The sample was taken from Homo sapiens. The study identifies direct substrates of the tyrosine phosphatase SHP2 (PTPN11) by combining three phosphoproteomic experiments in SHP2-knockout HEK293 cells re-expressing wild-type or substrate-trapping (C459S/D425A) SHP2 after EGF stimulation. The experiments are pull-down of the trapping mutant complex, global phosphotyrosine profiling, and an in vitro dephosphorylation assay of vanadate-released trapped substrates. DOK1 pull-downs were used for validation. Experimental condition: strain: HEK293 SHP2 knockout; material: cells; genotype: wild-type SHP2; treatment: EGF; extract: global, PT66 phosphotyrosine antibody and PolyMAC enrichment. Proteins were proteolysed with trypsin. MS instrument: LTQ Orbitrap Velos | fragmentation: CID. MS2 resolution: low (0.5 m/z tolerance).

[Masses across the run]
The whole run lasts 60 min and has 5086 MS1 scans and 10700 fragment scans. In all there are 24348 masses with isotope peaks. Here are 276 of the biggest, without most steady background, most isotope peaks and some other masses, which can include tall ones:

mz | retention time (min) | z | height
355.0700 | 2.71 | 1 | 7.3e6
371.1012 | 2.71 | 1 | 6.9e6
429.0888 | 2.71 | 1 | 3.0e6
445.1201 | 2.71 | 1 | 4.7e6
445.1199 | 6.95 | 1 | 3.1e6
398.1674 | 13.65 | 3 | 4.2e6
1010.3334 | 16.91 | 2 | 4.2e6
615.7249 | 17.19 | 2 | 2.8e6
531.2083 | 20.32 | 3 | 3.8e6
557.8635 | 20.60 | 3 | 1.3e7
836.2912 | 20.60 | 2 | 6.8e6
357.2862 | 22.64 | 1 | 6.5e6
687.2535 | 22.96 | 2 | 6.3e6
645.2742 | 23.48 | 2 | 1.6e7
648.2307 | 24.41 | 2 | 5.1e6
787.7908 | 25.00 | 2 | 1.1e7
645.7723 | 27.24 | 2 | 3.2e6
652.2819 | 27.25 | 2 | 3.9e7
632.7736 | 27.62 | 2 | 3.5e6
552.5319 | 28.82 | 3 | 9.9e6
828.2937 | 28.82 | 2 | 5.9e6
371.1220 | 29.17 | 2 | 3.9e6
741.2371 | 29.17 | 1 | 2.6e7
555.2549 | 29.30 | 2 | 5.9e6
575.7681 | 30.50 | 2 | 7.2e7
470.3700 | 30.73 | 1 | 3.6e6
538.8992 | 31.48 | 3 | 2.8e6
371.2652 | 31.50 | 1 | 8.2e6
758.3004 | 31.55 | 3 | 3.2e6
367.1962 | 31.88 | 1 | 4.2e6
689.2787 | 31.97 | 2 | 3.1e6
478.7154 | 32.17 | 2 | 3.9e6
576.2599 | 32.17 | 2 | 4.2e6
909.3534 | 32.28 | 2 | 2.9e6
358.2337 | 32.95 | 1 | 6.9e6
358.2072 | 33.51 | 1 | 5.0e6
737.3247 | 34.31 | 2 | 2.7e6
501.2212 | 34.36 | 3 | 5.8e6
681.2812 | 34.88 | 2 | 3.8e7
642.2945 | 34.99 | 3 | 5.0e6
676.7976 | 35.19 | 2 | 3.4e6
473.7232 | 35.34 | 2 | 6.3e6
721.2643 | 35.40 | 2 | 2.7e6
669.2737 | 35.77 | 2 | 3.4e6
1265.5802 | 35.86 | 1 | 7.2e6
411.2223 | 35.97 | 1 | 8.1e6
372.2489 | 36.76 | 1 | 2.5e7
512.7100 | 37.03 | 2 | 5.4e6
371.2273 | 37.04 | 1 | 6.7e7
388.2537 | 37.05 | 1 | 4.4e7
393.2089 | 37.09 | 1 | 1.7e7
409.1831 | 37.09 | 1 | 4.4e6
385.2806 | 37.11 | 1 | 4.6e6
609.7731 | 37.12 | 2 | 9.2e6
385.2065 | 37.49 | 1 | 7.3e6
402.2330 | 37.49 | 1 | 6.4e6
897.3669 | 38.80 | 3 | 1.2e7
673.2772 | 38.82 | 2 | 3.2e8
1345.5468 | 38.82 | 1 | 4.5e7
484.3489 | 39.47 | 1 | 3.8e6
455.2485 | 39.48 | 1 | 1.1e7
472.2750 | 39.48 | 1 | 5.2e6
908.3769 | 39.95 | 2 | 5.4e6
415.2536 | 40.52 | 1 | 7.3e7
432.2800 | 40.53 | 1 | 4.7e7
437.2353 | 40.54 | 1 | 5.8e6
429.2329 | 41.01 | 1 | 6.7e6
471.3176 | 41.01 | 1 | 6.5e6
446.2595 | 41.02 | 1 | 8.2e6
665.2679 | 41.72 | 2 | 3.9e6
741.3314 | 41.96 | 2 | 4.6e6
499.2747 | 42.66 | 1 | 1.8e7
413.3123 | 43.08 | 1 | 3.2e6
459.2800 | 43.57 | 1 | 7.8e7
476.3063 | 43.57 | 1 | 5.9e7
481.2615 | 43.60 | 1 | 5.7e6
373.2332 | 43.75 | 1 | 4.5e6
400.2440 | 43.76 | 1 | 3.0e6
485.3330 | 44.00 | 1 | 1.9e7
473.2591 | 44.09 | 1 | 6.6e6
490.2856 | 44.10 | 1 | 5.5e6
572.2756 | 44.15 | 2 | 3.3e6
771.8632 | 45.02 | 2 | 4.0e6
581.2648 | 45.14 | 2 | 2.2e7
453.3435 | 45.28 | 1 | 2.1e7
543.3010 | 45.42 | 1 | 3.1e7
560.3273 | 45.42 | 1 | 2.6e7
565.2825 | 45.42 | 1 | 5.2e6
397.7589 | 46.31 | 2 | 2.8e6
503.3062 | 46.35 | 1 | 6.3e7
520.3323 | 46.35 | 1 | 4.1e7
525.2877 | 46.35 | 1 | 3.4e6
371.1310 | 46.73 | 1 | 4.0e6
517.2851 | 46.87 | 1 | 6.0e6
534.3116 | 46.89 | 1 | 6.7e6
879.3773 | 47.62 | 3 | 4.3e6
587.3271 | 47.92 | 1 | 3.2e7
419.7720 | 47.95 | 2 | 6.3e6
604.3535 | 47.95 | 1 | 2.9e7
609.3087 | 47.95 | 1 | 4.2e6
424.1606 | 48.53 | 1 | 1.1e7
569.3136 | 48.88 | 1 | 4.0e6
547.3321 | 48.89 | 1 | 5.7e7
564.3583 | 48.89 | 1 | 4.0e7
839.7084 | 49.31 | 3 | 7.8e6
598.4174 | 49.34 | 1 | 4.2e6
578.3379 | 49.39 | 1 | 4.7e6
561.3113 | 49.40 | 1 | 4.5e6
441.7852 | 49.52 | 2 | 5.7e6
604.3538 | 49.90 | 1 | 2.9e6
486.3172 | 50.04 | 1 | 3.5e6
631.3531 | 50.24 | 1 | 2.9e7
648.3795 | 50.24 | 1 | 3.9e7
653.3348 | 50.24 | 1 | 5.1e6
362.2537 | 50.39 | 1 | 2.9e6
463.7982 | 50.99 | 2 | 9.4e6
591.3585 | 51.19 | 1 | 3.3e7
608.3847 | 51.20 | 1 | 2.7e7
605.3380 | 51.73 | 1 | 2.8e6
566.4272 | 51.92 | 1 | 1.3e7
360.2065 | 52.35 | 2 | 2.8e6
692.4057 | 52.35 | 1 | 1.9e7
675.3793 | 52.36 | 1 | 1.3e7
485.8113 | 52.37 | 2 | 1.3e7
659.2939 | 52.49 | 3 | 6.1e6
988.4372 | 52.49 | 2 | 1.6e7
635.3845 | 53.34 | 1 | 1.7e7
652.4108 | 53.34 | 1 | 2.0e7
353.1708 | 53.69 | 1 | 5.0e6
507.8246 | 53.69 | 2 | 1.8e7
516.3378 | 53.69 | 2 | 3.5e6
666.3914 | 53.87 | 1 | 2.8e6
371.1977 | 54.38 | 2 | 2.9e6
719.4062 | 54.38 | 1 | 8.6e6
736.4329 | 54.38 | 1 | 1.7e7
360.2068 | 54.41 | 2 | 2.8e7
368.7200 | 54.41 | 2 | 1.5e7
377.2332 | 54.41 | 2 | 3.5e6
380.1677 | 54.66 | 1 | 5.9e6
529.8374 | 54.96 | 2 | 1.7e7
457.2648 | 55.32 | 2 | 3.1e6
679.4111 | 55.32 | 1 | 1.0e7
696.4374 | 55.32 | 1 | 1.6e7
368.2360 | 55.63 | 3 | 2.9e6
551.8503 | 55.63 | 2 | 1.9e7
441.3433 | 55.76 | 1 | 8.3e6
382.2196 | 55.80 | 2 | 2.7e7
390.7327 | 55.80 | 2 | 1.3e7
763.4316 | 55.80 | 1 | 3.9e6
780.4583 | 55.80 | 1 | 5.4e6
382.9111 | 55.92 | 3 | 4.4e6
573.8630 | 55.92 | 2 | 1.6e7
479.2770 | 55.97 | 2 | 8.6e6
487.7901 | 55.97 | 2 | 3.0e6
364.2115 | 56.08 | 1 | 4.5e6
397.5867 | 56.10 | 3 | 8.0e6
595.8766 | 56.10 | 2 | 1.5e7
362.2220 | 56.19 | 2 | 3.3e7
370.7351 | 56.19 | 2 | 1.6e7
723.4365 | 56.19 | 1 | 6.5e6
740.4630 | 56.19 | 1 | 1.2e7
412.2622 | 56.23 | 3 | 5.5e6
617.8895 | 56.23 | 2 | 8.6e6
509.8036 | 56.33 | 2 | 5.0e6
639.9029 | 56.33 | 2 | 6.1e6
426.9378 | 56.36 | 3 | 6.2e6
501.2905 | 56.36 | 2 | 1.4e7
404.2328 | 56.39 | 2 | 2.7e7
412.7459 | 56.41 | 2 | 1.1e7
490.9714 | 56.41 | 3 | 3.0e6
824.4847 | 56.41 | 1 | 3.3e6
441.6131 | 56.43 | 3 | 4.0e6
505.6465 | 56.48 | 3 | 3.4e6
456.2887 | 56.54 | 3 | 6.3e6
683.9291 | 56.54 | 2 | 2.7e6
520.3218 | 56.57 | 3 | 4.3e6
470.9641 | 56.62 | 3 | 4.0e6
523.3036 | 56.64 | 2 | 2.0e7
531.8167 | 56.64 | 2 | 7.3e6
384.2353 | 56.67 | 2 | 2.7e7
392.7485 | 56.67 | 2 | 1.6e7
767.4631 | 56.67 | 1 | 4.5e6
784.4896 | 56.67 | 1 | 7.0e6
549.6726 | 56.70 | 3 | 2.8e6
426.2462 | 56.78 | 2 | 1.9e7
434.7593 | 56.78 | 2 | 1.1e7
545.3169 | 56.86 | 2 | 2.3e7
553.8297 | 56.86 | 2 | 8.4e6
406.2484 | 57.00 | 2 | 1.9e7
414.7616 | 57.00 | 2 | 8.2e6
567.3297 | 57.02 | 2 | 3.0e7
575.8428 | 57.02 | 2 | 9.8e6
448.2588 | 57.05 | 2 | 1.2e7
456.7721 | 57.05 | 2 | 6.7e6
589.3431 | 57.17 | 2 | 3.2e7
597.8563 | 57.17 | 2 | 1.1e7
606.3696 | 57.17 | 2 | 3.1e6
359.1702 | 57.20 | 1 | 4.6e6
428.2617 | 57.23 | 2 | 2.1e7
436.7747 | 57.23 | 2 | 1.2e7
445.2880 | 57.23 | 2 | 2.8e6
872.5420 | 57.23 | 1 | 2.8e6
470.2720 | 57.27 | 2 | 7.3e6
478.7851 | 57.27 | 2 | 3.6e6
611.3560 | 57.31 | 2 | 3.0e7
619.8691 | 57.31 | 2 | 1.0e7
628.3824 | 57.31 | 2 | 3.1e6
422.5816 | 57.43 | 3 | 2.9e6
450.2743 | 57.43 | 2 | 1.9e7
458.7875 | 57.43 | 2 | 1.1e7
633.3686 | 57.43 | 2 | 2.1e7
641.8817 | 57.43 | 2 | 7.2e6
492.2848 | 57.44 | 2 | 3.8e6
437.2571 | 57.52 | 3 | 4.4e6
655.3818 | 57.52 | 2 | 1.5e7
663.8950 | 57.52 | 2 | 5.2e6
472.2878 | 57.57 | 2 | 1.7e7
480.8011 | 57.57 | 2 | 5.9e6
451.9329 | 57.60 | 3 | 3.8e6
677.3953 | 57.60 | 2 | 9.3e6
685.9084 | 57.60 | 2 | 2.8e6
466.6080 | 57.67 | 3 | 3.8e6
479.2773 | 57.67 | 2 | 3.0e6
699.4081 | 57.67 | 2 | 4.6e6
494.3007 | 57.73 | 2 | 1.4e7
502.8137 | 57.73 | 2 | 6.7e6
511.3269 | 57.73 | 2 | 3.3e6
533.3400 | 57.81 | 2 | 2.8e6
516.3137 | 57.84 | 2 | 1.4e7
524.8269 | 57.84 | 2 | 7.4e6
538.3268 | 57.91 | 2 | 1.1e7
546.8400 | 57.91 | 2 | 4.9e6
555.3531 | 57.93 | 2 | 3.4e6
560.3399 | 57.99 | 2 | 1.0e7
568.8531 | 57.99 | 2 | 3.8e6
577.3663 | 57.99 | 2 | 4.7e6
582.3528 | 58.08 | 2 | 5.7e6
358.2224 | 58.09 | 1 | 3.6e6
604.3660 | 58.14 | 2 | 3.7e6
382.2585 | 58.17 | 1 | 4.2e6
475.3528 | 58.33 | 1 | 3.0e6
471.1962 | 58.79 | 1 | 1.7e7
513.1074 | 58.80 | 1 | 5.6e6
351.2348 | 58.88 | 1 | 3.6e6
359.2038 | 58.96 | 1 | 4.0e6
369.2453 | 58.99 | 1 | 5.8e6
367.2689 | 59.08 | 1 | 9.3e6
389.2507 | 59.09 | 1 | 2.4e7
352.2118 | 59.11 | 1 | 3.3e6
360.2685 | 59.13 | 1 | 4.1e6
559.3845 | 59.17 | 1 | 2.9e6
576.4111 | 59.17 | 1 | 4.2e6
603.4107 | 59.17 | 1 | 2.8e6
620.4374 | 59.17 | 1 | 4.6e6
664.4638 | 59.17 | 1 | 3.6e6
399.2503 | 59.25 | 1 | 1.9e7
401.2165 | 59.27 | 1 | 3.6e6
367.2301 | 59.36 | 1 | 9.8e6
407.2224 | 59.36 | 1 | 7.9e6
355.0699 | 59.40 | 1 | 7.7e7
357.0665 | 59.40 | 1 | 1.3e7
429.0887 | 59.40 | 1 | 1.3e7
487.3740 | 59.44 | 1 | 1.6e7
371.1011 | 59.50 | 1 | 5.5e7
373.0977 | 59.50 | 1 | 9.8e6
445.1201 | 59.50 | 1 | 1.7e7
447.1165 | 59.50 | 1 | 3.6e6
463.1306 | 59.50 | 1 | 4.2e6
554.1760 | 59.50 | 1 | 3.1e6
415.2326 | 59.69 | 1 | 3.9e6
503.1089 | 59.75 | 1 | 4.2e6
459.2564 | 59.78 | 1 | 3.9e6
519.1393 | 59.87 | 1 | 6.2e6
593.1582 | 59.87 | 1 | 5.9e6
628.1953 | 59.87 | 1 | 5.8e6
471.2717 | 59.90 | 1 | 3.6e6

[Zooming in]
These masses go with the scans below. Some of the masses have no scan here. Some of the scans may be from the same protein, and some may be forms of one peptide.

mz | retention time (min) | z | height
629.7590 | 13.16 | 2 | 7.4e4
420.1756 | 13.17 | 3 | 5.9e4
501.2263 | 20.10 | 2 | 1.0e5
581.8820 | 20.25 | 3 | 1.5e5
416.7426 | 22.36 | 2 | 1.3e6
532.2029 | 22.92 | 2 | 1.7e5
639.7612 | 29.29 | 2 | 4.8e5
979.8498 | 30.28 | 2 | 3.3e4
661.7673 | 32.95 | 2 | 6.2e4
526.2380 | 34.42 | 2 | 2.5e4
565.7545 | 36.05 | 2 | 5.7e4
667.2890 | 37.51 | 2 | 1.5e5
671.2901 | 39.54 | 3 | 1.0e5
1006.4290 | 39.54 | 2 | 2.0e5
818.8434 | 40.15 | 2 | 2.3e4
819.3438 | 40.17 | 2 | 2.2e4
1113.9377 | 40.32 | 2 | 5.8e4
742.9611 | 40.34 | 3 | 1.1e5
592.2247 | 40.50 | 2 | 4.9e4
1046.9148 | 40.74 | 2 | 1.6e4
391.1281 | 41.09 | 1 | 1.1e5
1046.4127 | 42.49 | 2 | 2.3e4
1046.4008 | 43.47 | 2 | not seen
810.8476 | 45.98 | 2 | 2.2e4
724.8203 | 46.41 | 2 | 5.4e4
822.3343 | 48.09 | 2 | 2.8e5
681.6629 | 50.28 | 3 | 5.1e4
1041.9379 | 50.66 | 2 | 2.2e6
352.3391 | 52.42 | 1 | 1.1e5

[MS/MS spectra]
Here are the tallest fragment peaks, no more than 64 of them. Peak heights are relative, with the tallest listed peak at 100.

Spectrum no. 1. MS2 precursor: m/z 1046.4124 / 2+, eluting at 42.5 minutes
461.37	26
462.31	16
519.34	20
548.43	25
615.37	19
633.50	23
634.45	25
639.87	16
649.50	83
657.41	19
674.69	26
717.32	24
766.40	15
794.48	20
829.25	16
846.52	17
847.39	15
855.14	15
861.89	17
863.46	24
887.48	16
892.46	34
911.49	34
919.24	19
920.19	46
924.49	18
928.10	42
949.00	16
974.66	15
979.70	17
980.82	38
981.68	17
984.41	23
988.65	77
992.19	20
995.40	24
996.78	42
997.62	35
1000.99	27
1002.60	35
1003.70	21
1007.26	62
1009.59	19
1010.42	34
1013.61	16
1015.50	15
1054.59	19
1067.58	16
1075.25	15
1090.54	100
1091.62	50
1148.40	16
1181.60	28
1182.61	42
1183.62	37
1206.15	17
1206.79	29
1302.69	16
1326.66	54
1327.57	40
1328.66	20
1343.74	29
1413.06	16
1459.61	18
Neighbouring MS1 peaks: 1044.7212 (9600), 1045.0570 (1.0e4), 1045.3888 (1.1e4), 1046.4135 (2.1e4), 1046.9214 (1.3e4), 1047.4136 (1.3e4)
Proposed sequence: FLEENS(ph)SDPTY(ph)TSSLGGK (prob. 55%) / FLEENSS(ph)DPTY(ph)TSSLGGK (prob. 25%)
From: Ephrin type-B receptor 4 (EPHB4, P54760), if the peptide is right
Labelled peaks (best match):
* 1090.54 = y10
* 649.50 = y7
* 1091.62 = y10+i
* 1002.60 = b8
* 892.46 = y8
* 461.37 = y5
* 548.43 = y6
* 984.41 = b8-H2O
* 633.50 = b5
* 1003.70 = b8+i
* 519.34 = b4
* 615.37 = b5-H2O
* 1459.61 = y13
* 887.48 = b7

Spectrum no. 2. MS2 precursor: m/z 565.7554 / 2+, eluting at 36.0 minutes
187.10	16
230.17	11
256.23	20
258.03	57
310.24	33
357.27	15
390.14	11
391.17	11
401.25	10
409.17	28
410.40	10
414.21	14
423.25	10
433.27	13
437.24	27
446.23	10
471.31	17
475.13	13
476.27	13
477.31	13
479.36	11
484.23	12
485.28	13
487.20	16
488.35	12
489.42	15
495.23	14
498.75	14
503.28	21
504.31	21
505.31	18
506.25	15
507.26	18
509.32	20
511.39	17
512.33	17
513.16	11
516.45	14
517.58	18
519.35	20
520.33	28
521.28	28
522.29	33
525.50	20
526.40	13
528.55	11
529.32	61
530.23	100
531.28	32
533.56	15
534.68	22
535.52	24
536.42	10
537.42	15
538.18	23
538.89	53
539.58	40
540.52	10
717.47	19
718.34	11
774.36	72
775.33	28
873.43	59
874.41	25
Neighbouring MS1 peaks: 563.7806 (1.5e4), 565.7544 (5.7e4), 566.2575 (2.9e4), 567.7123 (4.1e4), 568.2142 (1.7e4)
Proposed sequence: AWVGGVGNY(ph)K (prob. 99%)
From: Branched-chain-amino-acid aminotransferase, mitochondrial (BCAT2, O15382)
Labelled peaks:
* 530.23 = y9^2
* 774.36 = y7
* 873.43 = y8
* 258.03 = b2
* 775.33 = y7+i
* 874.41 = y8+i
* 717.47 = y6
* 471.31 = b5
* 487.20 = y3-NH3
* 357.27 = b3
* 414.21 = b4
* 230.17 = a2
* 390.14 = y2
* 718.34 = y6+i

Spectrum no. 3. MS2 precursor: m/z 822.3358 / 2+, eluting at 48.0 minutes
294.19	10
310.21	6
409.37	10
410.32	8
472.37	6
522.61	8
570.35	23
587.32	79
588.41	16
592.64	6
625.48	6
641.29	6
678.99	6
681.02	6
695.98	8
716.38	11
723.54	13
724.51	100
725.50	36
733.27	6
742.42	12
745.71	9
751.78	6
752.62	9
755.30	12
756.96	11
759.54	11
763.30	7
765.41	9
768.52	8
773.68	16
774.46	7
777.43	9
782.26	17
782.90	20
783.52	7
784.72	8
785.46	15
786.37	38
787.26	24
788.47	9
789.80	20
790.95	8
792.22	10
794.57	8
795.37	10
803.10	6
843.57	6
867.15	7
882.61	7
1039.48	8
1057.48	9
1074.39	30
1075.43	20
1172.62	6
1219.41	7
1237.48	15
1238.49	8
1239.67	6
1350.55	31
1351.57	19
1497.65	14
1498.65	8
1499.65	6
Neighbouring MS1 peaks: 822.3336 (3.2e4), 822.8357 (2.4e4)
Proposed sequence: (ac)-GTRDDEY(ph)DYLFK (prob. 98%)
From: Ras-related protein Rab-11B (RAB11B, Q15907) (or a close relative)
Labelled peaks:
* 587.32 = b5
* 1350.55 = b10
* 1074.39 = b8
* 570.35 = y4
* 1075.43 = b8+i
* 1351.57 = b10+i
* 588.41 = b5+i
* 1237.48 = b9
* 1497.65 = b11
* 716.38 = b6
* 294.19 = y2
* 1057.48 = y7
* 1498.65 = b11+i
* 1039.48 = y7-H2O
* 1238.49 = b9+i
* 1219.41 = b9-H2O
* 1172.62 = y8
* 472.37 = b4

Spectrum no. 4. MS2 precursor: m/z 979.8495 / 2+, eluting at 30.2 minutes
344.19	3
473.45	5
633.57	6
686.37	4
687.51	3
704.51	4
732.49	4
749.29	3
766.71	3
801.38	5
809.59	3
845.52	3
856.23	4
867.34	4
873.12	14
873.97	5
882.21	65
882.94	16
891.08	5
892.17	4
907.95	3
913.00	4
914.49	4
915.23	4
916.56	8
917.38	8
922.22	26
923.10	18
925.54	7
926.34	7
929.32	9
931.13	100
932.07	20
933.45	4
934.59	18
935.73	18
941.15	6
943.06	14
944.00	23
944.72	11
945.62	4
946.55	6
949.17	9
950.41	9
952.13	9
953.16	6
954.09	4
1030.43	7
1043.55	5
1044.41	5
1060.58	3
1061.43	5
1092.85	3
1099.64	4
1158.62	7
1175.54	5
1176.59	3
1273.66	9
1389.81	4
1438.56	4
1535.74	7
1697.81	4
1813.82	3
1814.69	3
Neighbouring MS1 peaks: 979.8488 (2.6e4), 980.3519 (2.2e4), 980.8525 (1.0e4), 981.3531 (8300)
Proposed sequence: KQS(ph)FDDNDS(ph)EELEDK (prob. 99%)
From: Eukaryotic translation initiation factor 5B (EIF5B, O60841)
Labelled peaks:
* 931.13 = precursor-H3PO4^2
* 929.32 = y7
* 1273.66 = y10
* 1030.43 = b8
* 1158.62 = y9
* 1535.74 = y12
* 633.57 = y5
* 946.55 = y8-H3PO4
* 1175.54 = y10-H3PO4
* 801.38 = b6
* 473.45 = b4-H3PO4
* 1438.56 = b11-NH3
* 1099.64 = b9-H3PO4
* 686.37 = b5
* 1697.81 = b13
* 1176.59 = y10-H3PO4+i
* 1813.82 = y14-NH3
* 1060.58 = y9-H3PO4
* 1814.69 = y14-NH3+i

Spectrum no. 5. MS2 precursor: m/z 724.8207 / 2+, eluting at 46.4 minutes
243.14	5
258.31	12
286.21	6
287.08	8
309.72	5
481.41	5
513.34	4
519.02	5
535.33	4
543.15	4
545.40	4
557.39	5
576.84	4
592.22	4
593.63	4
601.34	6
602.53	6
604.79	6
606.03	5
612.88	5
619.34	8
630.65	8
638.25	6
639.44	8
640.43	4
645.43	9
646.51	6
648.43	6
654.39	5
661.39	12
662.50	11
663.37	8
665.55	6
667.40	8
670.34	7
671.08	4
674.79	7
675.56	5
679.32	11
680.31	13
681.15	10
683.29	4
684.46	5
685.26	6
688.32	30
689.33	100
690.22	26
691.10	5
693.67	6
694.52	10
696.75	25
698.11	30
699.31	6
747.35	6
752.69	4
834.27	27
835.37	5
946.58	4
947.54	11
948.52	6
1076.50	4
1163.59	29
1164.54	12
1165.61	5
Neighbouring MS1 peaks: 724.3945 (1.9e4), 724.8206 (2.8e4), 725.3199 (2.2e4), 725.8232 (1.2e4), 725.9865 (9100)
Proposed sequence: WVSELSY(ph)VEEK (prob. 75%) / WVSELS(ph)YVEEK (prob. 15%)
From: Pericentriolar material 1 protein (PCM1, Q15154)
Labelled peaks (best match):
* 1163.59 = y9
* 834.27 = y6
* 1164.54 = y9+i
* 258.31 = a2 or y2-H2O
* 947.54 = y7
* 948.52 = y7+i
* 747.35 = y5
* 286.21 = b2
* 835.37 = y6+i
* 684.46 = b6-H2O
* 1076.50 = y8

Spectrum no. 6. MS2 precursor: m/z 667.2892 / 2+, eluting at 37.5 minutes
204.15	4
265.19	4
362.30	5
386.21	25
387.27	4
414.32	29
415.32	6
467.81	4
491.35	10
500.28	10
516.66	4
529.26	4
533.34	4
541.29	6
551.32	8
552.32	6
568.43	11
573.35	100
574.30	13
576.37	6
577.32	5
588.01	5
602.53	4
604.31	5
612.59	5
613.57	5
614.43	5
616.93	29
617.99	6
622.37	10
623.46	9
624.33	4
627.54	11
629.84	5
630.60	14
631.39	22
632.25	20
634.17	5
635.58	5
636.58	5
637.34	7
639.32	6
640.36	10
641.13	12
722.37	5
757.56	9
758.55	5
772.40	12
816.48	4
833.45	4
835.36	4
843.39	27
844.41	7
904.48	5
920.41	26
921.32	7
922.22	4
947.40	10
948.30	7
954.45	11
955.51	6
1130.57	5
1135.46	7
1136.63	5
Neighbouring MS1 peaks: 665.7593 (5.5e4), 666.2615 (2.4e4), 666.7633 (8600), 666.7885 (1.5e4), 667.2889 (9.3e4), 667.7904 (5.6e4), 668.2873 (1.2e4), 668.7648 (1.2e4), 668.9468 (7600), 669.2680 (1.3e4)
Proposed sequence: TPYEAY(ph)DPIGK (prob. 99%)
From: Kin of IRRE-like protein 1 (KIRREL1, Q96J84)
Labelled peaks:
* 414.32 = y4
* 616.93 = y10^2
* 843.39 = y7
* 920.41 = b7
* 772.40 = y6
* 954.45 = y8-H2O
* 568.43 = y9^2
* 491.35 = b4
* 921.32 = b7+i
* 844.41 = y7+i
* 1135.46 = y9
* 415.32 = y4+i
* 362.30 = b3
* 1136.63 = y9+i
* 1130.57 = b9
* 529.26 = y5
* 265.19 = y5^2
* 204.15 = y2

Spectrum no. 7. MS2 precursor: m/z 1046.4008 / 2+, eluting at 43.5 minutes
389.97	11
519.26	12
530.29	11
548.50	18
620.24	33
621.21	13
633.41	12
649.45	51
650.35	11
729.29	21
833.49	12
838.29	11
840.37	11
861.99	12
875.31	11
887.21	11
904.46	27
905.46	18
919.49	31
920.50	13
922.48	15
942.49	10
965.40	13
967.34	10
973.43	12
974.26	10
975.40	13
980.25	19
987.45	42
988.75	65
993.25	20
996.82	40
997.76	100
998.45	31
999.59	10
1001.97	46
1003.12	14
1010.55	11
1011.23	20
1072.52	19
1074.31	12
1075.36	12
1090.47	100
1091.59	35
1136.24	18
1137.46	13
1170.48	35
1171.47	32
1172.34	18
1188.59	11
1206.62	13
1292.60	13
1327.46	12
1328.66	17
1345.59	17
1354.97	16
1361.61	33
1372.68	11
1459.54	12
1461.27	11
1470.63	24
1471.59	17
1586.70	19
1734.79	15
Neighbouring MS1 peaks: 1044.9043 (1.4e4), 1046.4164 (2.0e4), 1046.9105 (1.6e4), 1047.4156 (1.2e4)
Proposed sequence: FLEENS(ph)SDPTY(ph)TSSLGGK (prob. 40%) / FLEENSS(ph)DPTY(ph)TSSLGGK (prob. 15%)
From: Ephrin type-B receptor 4 (EPHB4, P54760), if the peptide is right
Labelled peaks (best match):
* 997.76 = precursor-H3PO4^2
* 1090.47 = y10
* 649.45 = y7
* 1001.97 = b8
* 1091.59 = y10+i
* 1361.61 = y13-H3PO4
* 904.46 = b8-H3PO4
* 993.25 = y9
* 905.46 = b8-H3PO4+i
* 1345.59 = b11-H3PO4
* 1003.12 = b8+i
* 975.40 = y9-H2O
* 1292.60 = y12
* 633.41 = b5
* 519.26 = b4
* 1459.54 = y13
* 530.29 = y6-H2O
* 875.31 = y8-NH3
* 650.35 = y7+i
* 389.97 = b3
* 887.21 = b7

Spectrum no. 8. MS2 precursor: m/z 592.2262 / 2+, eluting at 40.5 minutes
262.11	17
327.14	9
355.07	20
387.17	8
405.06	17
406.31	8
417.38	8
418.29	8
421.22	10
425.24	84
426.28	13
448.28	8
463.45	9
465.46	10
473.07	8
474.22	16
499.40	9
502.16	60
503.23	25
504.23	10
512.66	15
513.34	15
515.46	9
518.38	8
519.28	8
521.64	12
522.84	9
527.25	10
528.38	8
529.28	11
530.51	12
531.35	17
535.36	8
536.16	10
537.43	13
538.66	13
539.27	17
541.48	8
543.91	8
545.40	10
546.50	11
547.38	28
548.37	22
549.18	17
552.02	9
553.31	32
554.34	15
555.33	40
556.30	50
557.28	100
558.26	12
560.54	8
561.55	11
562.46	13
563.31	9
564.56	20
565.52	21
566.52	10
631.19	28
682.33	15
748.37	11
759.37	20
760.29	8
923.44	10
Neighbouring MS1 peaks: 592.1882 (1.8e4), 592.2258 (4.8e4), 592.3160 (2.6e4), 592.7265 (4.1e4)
Proposed sequence: (pyro)-QY(ph)FEQYSR (prob. 99%)
From: Tight junction protein 1 (TJP1, Q07157)
Labelled peaks:
* 425.24 = y3
* 502.16 = b3
* 553.31 = y4
* 631.19 = b4
* 503.23 = b3+i
* 355.07 = b2
* 262.11 = y2
* 474.22 = a3
* 682.33 = y5
* 554.34 = y4+i
* 426.28 = y3+i
* 327.14 = a2
* 535.36 = y4-H2O

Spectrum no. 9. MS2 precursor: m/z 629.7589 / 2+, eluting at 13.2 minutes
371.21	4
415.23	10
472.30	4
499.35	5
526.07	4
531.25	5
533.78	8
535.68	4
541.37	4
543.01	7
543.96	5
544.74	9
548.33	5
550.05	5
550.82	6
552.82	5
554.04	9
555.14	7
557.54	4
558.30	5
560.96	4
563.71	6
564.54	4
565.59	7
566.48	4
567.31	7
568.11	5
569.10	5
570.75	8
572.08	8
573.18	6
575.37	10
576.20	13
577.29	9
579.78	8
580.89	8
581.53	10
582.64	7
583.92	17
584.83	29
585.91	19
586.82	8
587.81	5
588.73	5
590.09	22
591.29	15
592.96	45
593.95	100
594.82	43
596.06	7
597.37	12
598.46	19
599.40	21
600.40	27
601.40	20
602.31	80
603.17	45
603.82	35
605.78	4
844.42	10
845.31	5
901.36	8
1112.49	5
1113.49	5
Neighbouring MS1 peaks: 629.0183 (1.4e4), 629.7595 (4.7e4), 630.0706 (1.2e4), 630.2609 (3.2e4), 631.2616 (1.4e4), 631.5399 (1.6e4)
Proposed sequence: GREEY(ph)EGPNK (prob. 90%)
From: Splicing factor, proline- and glutamine-rich (SFPQ, P23246)
Labelled peaks:
* 844.42 = b6
* 415.23 = y4
* 901.36 = b7
* 1112.49 = b9
* 845.31 = b6+i
* 472.30 = b4

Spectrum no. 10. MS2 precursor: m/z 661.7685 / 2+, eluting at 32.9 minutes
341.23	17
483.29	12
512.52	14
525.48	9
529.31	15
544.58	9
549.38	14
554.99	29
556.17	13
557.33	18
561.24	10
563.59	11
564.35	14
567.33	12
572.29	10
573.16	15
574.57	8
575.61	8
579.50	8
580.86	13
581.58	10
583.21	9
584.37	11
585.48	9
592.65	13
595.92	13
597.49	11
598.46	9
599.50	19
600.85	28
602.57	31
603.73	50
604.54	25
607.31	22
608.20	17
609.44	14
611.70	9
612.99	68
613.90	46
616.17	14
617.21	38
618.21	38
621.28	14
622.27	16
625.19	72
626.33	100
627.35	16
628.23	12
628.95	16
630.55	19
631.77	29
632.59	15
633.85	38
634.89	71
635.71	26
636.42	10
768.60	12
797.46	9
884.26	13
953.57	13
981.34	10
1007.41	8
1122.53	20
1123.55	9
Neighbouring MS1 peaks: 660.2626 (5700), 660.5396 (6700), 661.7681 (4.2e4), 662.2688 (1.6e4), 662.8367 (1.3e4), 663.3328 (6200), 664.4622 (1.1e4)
Proposed sequence: TVS(ph)ASS(ph)TGDLPK (prob. 50%) / TVS(ph)AS(ph)STGDLPK (prob. 15%) / TVS(ph)ASST(ph)GDLPK (prob. 10%) / T(ph)VSASS(ph)TGDLPK (prob. 5%)
From: SRSF protein kinase 2 (SRPK2, P78362)
Labelled peaks (best match):
* 612.99 = precursor-H3PO4^2
* 1122.53 = y10
* 341.23 = b4-H3PO4
* 529.31 = y5
* 884.26 = y8
* 981.34 = b10-H3PO4
* 797.46 = y7

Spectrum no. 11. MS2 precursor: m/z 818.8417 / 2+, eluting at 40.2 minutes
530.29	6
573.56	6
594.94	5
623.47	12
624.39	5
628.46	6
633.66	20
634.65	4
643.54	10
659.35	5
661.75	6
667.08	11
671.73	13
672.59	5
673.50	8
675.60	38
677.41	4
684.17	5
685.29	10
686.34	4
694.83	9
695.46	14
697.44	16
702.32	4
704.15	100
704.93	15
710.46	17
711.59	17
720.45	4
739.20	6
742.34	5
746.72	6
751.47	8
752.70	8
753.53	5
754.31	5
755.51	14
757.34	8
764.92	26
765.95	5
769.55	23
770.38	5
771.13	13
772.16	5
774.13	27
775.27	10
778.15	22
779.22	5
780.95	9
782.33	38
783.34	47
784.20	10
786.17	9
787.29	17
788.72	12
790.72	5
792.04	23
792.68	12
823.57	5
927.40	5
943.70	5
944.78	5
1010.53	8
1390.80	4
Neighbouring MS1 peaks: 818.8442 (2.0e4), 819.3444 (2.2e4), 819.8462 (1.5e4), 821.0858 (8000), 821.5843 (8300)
Proposed sequence: TEGPY(ph)GEISM(ox)LDTK (prob. 98%)
From: Supervillin (SVIL, O95425)
Labelled peaks:
* 704.15 = y12^2
* 675.60 = y11^2
* 710.46 = y6
* 623.47 = y5
* 685.29 = b6
* 628.46 = b5
* 823.57 = y7
* 624.39 = y5+i
* 927.40 = b8
* 686.34 = b6+i

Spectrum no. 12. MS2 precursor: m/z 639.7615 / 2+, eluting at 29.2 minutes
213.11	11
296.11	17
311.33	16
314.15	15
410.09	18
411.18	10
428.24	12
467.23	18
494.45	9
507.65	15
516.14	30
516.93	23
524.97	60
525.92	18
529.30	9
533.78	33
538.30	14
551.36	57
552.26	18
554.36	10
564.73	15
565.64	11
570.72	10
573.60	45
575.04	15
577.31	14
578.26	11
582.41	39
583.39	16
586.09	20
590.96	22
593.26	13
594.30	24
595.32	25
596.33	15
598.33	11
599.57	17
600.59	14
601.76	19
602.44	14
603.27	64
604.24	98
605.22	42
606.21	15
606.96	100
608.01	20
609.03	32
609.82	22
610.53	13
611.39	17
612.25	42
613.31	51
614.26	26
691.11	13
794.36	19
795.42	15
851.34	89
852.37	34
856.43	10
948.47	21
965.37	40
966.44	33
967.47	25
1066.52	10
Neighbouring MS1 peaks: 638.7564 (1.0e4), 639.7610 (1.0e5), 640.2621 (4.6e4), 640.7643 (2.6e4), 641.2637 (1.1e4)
Proposed sequence: DPTNGY(ph)YNVR (prob. 90%) / DPTNGYY(ph)NVR (prob. 5%)
From: Kin of IRRE-like protein 1 (KIRREL1, Q96J84)
Labelled peaks (best match):
* 851.34 = y6
* 551.36 = y4
* 965.37 = y7
* 582.41 = y9^2
* 852.37 = y6+i
* 533.78 = y8^2
* 794.36 = y5
* 552.26 = y4+i
* 467.23 = b5-H2O
* 410.09 = b4-H2O
* 296.11 = b3-H2O
* 314.15 = b3
* 428.24 = b4
* 213.11 = b2
* 1066.52 = y8

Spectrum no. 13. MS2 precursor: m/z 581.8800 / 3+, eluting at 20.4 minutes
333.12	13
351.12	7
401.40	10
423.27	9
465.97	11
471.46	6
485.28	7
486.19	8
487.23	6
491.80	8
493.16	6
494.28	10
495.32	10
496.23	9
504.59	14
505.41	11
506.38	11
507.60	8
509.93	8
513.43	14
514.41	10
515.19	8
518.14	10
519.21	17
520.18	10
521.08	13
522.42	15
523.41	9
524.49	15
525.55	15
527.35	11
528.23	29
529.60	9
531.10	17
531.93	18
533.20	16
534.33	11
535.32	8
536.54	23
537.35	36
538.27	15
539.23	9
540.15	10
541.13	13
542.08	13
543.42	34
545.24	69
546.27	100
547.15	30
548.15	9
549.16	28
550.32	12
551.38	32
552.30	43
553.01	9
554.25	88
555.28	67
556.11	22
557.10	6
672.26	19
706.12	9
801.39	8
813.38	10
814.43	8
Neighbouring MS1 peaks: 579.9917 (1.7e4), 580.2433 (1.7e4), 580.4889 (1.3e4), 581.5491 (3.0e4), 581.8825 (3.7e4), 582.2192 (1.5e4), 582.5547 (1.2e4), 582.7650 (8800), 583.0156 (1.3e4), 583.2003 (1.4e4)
Proposed sequence: VPDEEENEES(ph)DNEK at M+1 (prob. 50%)
From: DNA topoisomerase 2-alpha (TOP2A, P11388), if the peptide is right
Labelled peaks:
* 552.30 = b5-H2O
* 549.16 = precursor-H3PO4^3
* 672.26 = y5
* 465.97 = y7^2
* 813.38 = b7
* 801.39 = y6

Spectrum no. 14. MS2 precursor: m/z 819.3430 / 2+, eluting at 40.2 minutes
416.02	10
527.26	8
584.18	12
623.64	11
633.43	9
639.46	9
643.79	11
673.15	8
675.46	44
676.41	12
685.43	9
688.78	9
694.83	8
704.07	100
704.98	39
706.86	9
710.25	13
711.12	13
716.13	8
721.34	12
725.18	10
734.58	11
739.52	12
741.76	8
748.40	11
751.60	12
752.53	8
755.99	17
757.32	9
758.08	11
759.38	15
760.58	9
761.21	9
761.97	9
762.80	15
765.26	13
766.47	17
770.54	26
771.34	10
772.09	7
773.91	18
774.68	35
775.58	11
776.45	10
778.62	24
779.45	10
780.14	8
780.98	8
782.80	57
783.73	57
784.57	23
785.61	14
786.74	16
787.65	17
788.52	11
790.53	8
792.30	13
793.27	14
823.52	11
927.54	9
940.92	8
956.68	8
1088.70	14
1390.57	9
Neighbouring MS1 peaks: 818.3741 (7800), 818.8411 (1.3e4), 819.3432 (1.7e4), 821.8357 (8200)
Proposed sequence: TEGPY(ph)GEISM(ox)LDTK at M+1 (prob. 40%)
From: Supervillin (SVIL, O95425), if the peptide is right
Labelled peaks:
* 704.07 = y12^2
* 675.46 = y11^2
* 710.25 = y6
* 823.52 = y7
* 927.54 = b8
* 685.43 = b6

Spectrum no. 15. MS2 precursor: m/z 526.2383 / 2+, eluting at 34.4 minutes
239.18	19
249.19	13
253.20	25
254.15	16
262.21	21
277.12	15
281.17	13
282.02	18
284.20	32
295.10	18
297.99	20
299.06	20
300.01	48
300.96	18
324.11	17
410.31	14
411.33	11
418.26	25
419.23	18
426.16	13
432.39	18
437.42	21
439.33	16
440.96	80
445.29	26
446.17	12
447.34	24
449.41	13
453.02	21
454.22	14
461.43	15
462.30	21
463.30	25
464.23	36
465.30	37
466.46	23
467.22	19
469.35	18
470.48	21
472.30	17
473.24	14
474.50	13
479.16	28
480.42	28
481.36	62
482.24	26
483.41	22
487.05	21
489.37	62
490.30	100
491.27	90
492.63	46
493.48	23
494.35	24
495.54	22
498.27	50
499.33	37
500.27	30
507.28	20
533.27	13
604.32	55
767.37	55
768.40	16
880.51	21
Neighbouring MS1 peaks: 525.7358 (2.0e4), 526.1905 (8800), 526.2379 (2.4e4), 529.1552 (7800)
Proposed sequence: AVLYADY(ph)R at M+1 (prob. 99%)
From: Kin of IRRE-like protein 1 (KIRREL1, Q96J84)
Labelled peaks:
* 490.30 = y7^2
* 440.96 = y6^2
* 767.37 = y5
* 604.32 = y4
* 284.20 = b3
* 418.26 = y2
* 447.34 = b4
* 880.51 = y6
* 768.40 = y5+i
* 533.27 = y3

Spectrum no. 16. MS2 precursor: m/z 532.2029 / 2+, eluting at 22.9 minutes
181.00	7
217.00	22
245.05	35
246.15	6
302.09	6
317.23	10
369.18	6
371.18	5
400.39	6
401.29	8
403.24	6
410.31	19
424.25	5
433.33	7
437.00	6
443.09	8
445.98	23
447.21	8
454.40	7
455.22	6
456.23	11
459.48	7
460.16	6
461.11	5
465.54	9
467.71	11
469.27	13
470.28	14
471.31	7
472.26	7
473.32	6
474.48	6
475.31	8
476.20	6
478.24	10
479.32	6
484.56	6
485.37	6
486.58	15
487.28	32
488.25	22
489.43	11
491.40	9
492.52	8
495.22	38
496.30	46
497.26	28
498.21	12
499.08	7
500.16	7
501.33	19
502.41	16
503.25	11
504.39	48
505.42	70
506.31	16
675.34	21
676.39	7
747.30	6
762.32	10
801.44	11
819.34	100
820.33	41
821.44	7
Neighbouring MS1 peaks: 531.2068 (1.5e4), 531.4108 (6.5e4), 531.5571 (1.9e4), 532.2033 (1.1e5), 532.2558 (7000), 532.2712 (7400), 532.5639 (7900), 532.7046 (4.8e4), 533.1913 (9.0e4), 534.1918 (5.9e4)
Proposed sequence: DEGSY(ph)DLGK (prob. 98%)
From: Syndecan-4 (SDC4, P31431)
Labelled peaks:
* 819.34 = y7
* 820.33 = y7+i
* 245.05 = b2
* 217.00 = a2
* 675.34 = y5
* 410.31 = y7^2
* 762.32 = y6
* 317.23 = y3
* 676.39 = y5+i
* 302.09 = b3
* 747.30 = b6
* 371.18 = b4-H2O

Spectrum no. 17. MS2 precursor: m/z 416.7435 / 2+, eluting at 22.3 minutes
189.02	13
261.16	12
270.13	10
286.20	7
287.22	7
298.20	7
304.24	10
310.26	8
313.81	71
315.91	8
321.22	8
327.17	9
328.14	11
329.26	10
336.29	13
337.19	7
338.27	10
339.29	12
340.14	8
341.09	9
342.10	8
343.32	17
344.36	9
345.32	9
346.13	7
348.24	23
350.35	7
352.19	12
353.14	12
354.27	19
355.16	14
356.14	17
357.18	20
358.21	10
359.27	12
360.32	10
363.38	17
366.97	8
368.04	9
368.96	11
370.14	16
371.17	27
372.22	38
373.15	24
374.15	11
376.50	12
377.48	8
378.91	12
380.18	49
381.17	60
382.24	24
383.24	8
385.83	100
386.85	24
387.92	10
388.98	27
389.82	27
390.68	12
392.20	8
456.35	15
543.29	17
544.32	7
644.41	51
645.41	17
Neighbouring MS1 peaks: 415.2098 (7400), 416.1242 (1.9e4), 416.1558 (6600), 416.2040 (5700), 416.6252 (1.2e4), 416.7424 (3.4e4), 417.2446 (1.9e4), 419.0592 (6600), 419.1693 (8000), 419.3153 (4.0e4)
Proposed sequence: TSTSPIVK (prob. 55%)
Labelled peaks:
* 644.41 = y6
* 645.41 = y6+i
* 543.29 = y5
* 456.35 = y4
* 189.02 = b2
* 359.27 = y3
* 544.32 = y5+i

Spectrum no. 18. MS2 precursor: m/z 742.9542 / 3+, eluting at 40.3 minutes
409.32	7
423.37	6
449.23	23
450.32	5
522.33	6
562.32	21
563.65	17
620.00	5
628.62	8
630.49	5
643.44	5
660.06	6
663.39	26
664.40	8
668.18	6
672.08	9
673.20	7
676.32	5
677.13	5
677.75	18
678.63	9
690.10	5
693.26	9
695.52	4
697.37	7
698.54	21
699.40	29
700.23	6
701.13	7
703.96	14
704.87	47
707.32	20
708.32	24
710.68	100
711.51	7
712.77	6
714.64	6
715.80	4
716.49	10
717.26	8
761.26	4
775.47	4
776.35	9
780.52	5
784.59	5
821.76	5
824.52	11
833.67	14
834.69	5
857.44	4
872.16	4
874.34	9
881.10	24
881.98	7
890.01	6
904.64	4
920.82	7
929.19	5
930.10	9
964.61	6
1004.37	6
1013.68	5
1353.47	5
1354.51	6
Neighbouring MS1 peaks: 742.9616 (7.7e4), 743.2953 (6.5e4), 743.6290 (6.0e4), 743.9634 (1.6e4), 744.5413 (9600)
Proposed sequence: NSADDEELT(ph)NDS(ph)LTLSQSK (prob. 90%)
From: PHD finger protein 14 (PHF14, O94880)
Labelled peaks:
* 710.68 = precursor-H3PO4^3
* 663.39 = y6
* 881.10 = b15-H2O^2
* 449.23 = y4
* 562.32 = y5
* 833.67 = b14^2
* 824.52 = b14-H2O^2
* 874.34 = b8
* 776.35 = y7
* 628.62 = y11-H3PO4^2
* 664.40 = y6+i
* 423.37 = y8-H3PO4^2
* 890.01 = b15^2
* 964.61 = y17-H3PO4^2
* 450.32 = y4+i
* 761.26 = b7

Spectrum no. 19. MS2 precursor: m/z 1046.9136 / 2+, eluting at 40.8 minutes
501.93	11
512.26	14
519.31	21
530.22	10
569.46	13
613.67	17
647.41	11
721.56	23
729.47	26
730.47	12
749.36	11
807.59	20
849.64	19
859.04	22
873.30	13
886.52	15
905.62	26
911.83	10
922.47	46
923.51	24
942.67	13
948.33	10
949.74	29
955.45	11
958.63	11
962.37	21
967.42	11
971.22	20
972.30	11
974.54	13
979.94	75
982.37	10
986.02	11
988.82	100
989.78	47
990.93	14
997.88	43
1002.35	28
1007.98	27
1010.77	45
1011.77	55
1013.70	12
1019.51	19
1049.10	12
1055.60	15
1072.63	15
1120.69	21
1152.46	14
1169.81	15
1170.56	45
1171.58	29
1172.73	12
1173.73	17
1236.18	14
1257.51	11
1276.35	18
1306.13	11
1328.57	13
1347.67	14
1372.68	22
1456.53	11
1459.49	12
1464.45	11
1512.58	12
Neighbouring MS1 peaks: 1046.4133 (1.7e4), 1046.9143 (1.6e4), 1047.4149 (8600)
Proposed sequence: FLEENSSDPTY(ph)TSS(ph)LGGK at M+1 (prob. 50%) / FLEENSSDPTY(ph)TS(ph)SLGGK at M+1 (prob. 30%) / FLEENSSDPTY(ph)T(ph)SSLGGK at M+1 (prob. 5%)
From: Ephrin type-B receptor 4 (EPHB4, P54760)
Labelled peaks (best match):
* 922.47 = b8
* 1170.56 = y10
* 997.88 = precursor-H3PO4^2
* 1171.58 = y10+i
* 729.47 = y7
* 923.51 = b8+i
* 1372.68 = y12
* 1120.69 = b10
* 519.31 = b4
* 807.59 = b7
* 1019.51 = b9
* 1072.63 = y10-H3PO4
* 730.47 = y7+i
* 955.45 = y8-NH3

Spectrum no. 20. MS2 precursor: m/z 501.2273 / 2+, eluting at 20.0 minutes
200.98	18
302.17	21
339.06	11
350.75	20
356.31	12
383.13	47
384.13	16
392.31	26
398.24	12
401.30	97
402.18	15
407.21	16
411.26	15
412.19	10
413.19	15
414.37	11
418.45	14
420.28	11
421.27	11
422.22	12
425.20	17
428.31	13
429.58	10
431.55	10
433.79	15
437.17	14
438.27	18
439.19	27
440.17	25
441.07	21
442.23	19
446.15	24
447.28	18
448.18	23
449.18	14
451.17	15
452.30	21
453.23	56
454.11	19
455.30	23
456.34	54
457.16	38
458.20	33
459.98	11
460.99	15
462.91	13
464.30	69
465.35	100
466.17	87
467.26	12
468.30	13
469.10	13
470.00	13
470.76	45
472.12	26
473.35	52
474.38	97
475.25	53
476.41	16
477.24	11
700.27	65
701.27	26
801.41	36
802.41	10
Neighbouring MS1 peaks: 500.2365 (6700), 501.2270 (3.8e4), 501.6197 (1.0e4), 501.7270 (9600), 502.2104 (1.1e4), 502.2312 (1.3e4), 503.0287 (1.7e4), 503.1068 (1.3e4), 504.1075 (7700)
Proposed sequence: TVTPAY(ph)NR (prob. 40%)
From: Tight junction protein 1 (TJP1, Q07157), if the peptide is right
Labelled peaks:
* 401.30 = y6^2
* 700.27 = y5
* 801.41 = y6
* 701.27 = y5+i
* 302.17 = b3
* 452.30 = b5-H2O
* 200.98 = b2
* 802.41 = y6+i

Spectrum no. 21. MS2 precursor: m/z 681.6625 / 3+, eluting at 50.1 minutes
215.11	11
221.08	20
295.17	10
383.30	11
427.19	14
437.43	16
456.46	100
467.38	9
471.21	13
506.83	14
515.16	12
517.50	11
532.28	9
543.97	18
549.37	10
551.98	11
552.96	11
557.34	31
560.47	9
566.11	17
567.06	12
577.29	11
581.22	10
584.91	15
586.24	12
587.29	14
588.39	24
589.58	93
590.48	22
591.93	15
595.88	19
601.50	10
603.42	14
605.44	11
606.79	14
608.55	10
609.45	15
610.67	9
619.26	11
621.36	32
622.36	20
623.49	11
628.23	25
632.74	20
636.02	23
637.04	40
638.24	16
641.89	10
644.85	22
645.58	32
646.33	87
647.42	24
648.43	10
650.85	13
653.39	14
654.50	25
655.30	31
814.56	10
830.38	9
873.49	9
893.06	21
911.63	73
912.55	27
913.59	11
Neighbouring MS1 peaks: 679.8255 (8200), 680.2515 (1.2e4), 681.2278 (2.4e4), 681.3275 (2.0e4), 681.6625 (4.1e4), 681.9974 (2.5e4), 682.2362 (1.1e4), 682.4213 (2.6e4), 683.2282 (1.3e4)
Proposed sequence: EEPPS(ph)PIEATPPQSLLEK at M+1 (prob. 75%)
From: Lysine-specific demethylase PHF2 (PHF2, O75151), if the peptide is right
Labelled peaks:
* 456.46 = y8^2
* 589.58 = y5
* 911.63 = y8
* 557.34 = b10-H2O^2
* 912.55 = y8+i
* 590.48 = y5+i
* 566.11 = b11-H3PO4^2 or b10^2
* 506.83 = y9^2 or b9-H2O^2
* 606.79 = y11^2
* 517.50 = b10-H3PO4^2
* 619.26 = b6-H3PO4
* 814.56 = y7
* 830.38 = b7

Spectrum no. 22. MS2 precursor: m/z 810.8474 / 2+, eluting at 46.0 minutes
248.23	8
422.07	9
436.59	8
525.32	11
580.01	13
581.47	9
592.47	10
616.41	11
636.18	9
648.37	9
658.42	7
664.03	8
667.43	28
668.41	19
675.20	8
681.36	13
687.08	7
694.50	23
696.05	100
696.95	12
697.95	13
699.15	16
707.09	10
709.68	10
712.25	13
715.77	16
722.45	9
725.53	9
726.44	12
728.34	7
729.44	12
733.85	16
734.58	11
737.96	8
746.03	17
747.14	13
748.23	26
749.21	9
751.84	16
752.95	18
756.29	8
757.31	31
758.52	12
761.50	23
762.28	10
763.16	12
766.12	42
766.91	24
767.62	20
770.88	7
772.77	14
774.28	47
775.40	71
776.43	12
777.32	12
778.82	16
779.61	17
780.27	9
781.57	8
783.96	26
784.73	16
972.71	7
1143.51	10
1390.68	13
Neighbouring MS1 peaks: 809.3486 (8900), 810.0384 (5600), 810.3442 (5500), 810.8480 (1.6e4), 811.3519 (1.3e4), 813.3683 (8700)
Proposed sequence: TEGPYGEIS(ph)MLDTK (prob. 55%) / TEGPY(ph)GEISMLDTK (prob. 25%)
From: Supervillin (SVIL, O95425)
Labelled peaks (best match):
* 696.05 = y12^2
* 774.28 = y6
* 757.31 = y6-NH3
* 667.43 = y11^2
* 1390.68 = y12
* 756.29 = y6-H2O
* 248.23 = y2
* 658.42 = y11-H2O^2
* 687.08 = y12-H2O^2

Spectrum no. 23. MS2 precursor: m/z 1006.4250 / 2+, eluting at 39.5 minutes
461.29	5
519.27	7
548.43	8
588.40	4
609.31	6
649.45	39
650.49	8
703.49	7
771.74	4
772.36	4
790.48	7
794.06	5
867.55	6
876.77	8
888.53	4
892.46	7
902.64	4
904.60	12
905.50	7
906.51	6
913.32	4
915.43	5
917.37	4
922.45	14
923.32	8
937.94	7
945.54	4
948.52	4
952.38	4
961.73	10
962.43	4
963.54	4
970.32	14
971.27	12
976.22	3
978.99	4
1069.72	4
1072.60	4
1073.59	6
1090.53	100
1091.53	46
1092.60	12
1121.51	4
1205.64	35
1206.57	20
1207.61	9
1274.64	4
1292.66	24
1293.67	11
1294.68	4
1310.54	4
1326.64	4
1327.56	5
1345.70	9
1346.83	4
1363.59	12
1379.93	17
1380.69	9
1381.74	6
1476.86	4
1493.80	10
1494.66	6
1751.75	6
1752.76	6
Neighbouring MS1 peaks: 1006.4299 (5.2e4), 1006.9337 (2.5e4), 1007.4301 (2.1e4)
Proposed sequence: FLEENSSDPTY(ph)TSSLGGK (prob. 99%)
From: Ephrin type-B receptor 4 (EPHB4, P54760)
Labelled peaks:
* 1090.53 = y10
* 1091.53 = y10+i
* 649.45 = y7
* 1205.64 = y11
* 1292.66 = y12
* 1206.57 = y11+i
* 922.45 = b8
* 1363.59 = b11
* 904.60 = b8-H2O
* 1293.67 = y12+i
* 1493.80 = y14
* 1345.70 = b11-H2O
* 548.43 = y6
* 876.77 = y16^2
* 650.49 = y7+i
* 923.32 = b8+i
* 519.27 = b4
* 703.49 = b6-NH3
* 892.46 = y8
* 790.48 = b7-NH3
* 1494.66 = y14+i
* 1073.59 = y10-NH3
* 461.29 = y5
* 1346.83 = b11-H2O+i
* 1072.60 = y10-H2O
* 1274.64 = y12-H2O

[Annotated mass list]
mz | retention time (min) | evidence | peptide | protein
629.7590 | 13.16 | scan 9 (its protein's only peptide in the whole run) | GREEY(ph)EGPNK | SFPQ (rests on one peptide)
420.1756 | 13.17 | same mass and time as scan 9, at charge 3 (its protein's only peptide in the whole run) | GREEY(ph)EGPNK | SFPQ (rests on one peptide)
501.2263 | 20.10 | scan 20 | TVTPAY(ph)NR (only a guess) | TJP1, if the peptide is right
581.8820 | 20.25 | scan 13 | VPDEEENEES(ph)DNEK at M+1 (uncertain) | TOP2A, if the peptide is right
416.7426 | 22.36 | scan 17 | TSTSPIVK (uncertain) | -
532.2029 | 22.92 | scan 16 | DEGSY(ph)DLGK | SDC4
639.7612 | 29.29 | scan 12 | DPTNGY(ph)YNVR (site uncertain) | KIRREL1
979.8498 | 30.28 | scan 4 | KQS(ph)FDDNDS(ph)EELEDK | EIF5B
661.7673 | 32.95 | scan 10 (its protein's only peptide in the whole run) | TVS(ph)ASS(ph)TGDLPK (site uncertain) | SRPK2 (rests on one peptide)
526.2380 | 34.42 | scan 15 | AVLYADY(ph)R at M+1 | KIRREL1
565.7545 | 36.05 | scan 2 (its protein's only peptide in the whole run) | AWVGGVGNY(ph)K | BCAT2 (rests on one peptide)
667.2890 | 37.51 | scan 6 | TPYEAY(ph)DPIGK | KIRREL1
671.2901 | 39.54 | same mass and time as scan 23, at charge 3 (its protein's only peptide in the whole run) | FLEENSSDPTY(ph)TSSLGGK | EPHB4 (rests on one peptide)
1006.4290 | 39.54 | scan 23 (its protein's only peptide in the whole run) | FLEENSSDPTY(ph)TSSLGGK | EPHB4 (rests on one peptide)
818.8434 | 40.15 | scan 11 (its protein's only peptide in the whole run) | TEGPY(ph)GEISM(ox)LDTK | SVIL (rests on one peptide)
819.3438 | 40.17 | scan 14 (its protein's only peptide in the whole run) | TEGPY(ph)GEISM(ox)LDTK at M+1 (only a guess) | SVIL, if the peptide is right (rests on one peptide)
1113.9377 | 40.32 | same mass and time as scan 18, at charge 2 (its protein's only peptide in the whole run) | NSADDEELT(ph)NDS(ph)LTLSQSK | PHF14 (rests on one peptide)
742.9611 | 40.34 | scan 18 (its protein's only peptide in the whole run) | NSADDEELT(ph)NDS(ph)LTLSQSK | PHF14 (rests on one peptide)
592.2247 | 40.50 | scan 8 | (pyro)-QY(ph)FEQYSR | TJP1
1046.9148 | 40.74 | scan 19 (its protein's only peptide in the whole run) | FLEENSSDPTY(ph)TSS(ph)LGGK at M+1 (site uncertain) | EPHB4 (rests on one peptide)
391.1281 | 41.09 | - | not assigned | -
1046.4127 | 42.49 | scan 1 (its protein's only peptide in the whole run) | FLEENS(ph)SDPTY(ph)TSSLGGK (uncertain) | EPHB4, if the peptide is right (rests on one peptide)
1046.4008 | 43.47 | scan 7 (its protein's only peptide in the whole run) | FLEENS(ph)SDPTY(ph)TSSLGGK (only a guess) | EPHB4, if the peptide is right (rests on one peptide)
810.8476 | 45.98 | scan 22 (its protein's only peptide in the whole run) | TEGPYGEIS(ph)MLDTK (site uncertain) | SVIL (rests on one peptide)
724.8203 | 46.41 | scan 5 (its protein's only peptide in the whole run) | WVSELSY(ph)VEEK (site uncertain) | PCM1 (rests on one peptide)
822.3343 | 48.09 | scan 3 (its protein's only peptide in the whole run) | (ac)-GTRDDEY(ph)DYLFK | RAB11B (or a close relative) (rests on one peptide)
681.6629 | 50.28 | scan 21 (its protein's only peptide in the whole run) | EEPPS(ph)PIEATPPQSLLEK at M+1 (uncertain) | PHF2, if the peptide is right (rests on one peptide)
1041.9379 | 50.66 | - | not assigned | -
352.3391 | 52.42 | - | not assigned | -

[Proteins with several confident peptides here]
- Scans 6, 12 and 15: 3 peptides of Kin of IRRE-like protein 1 (KIRREL1, Q96J84). These scans cover residues 600-609, 619-626 and 719-729 of its 757 residues.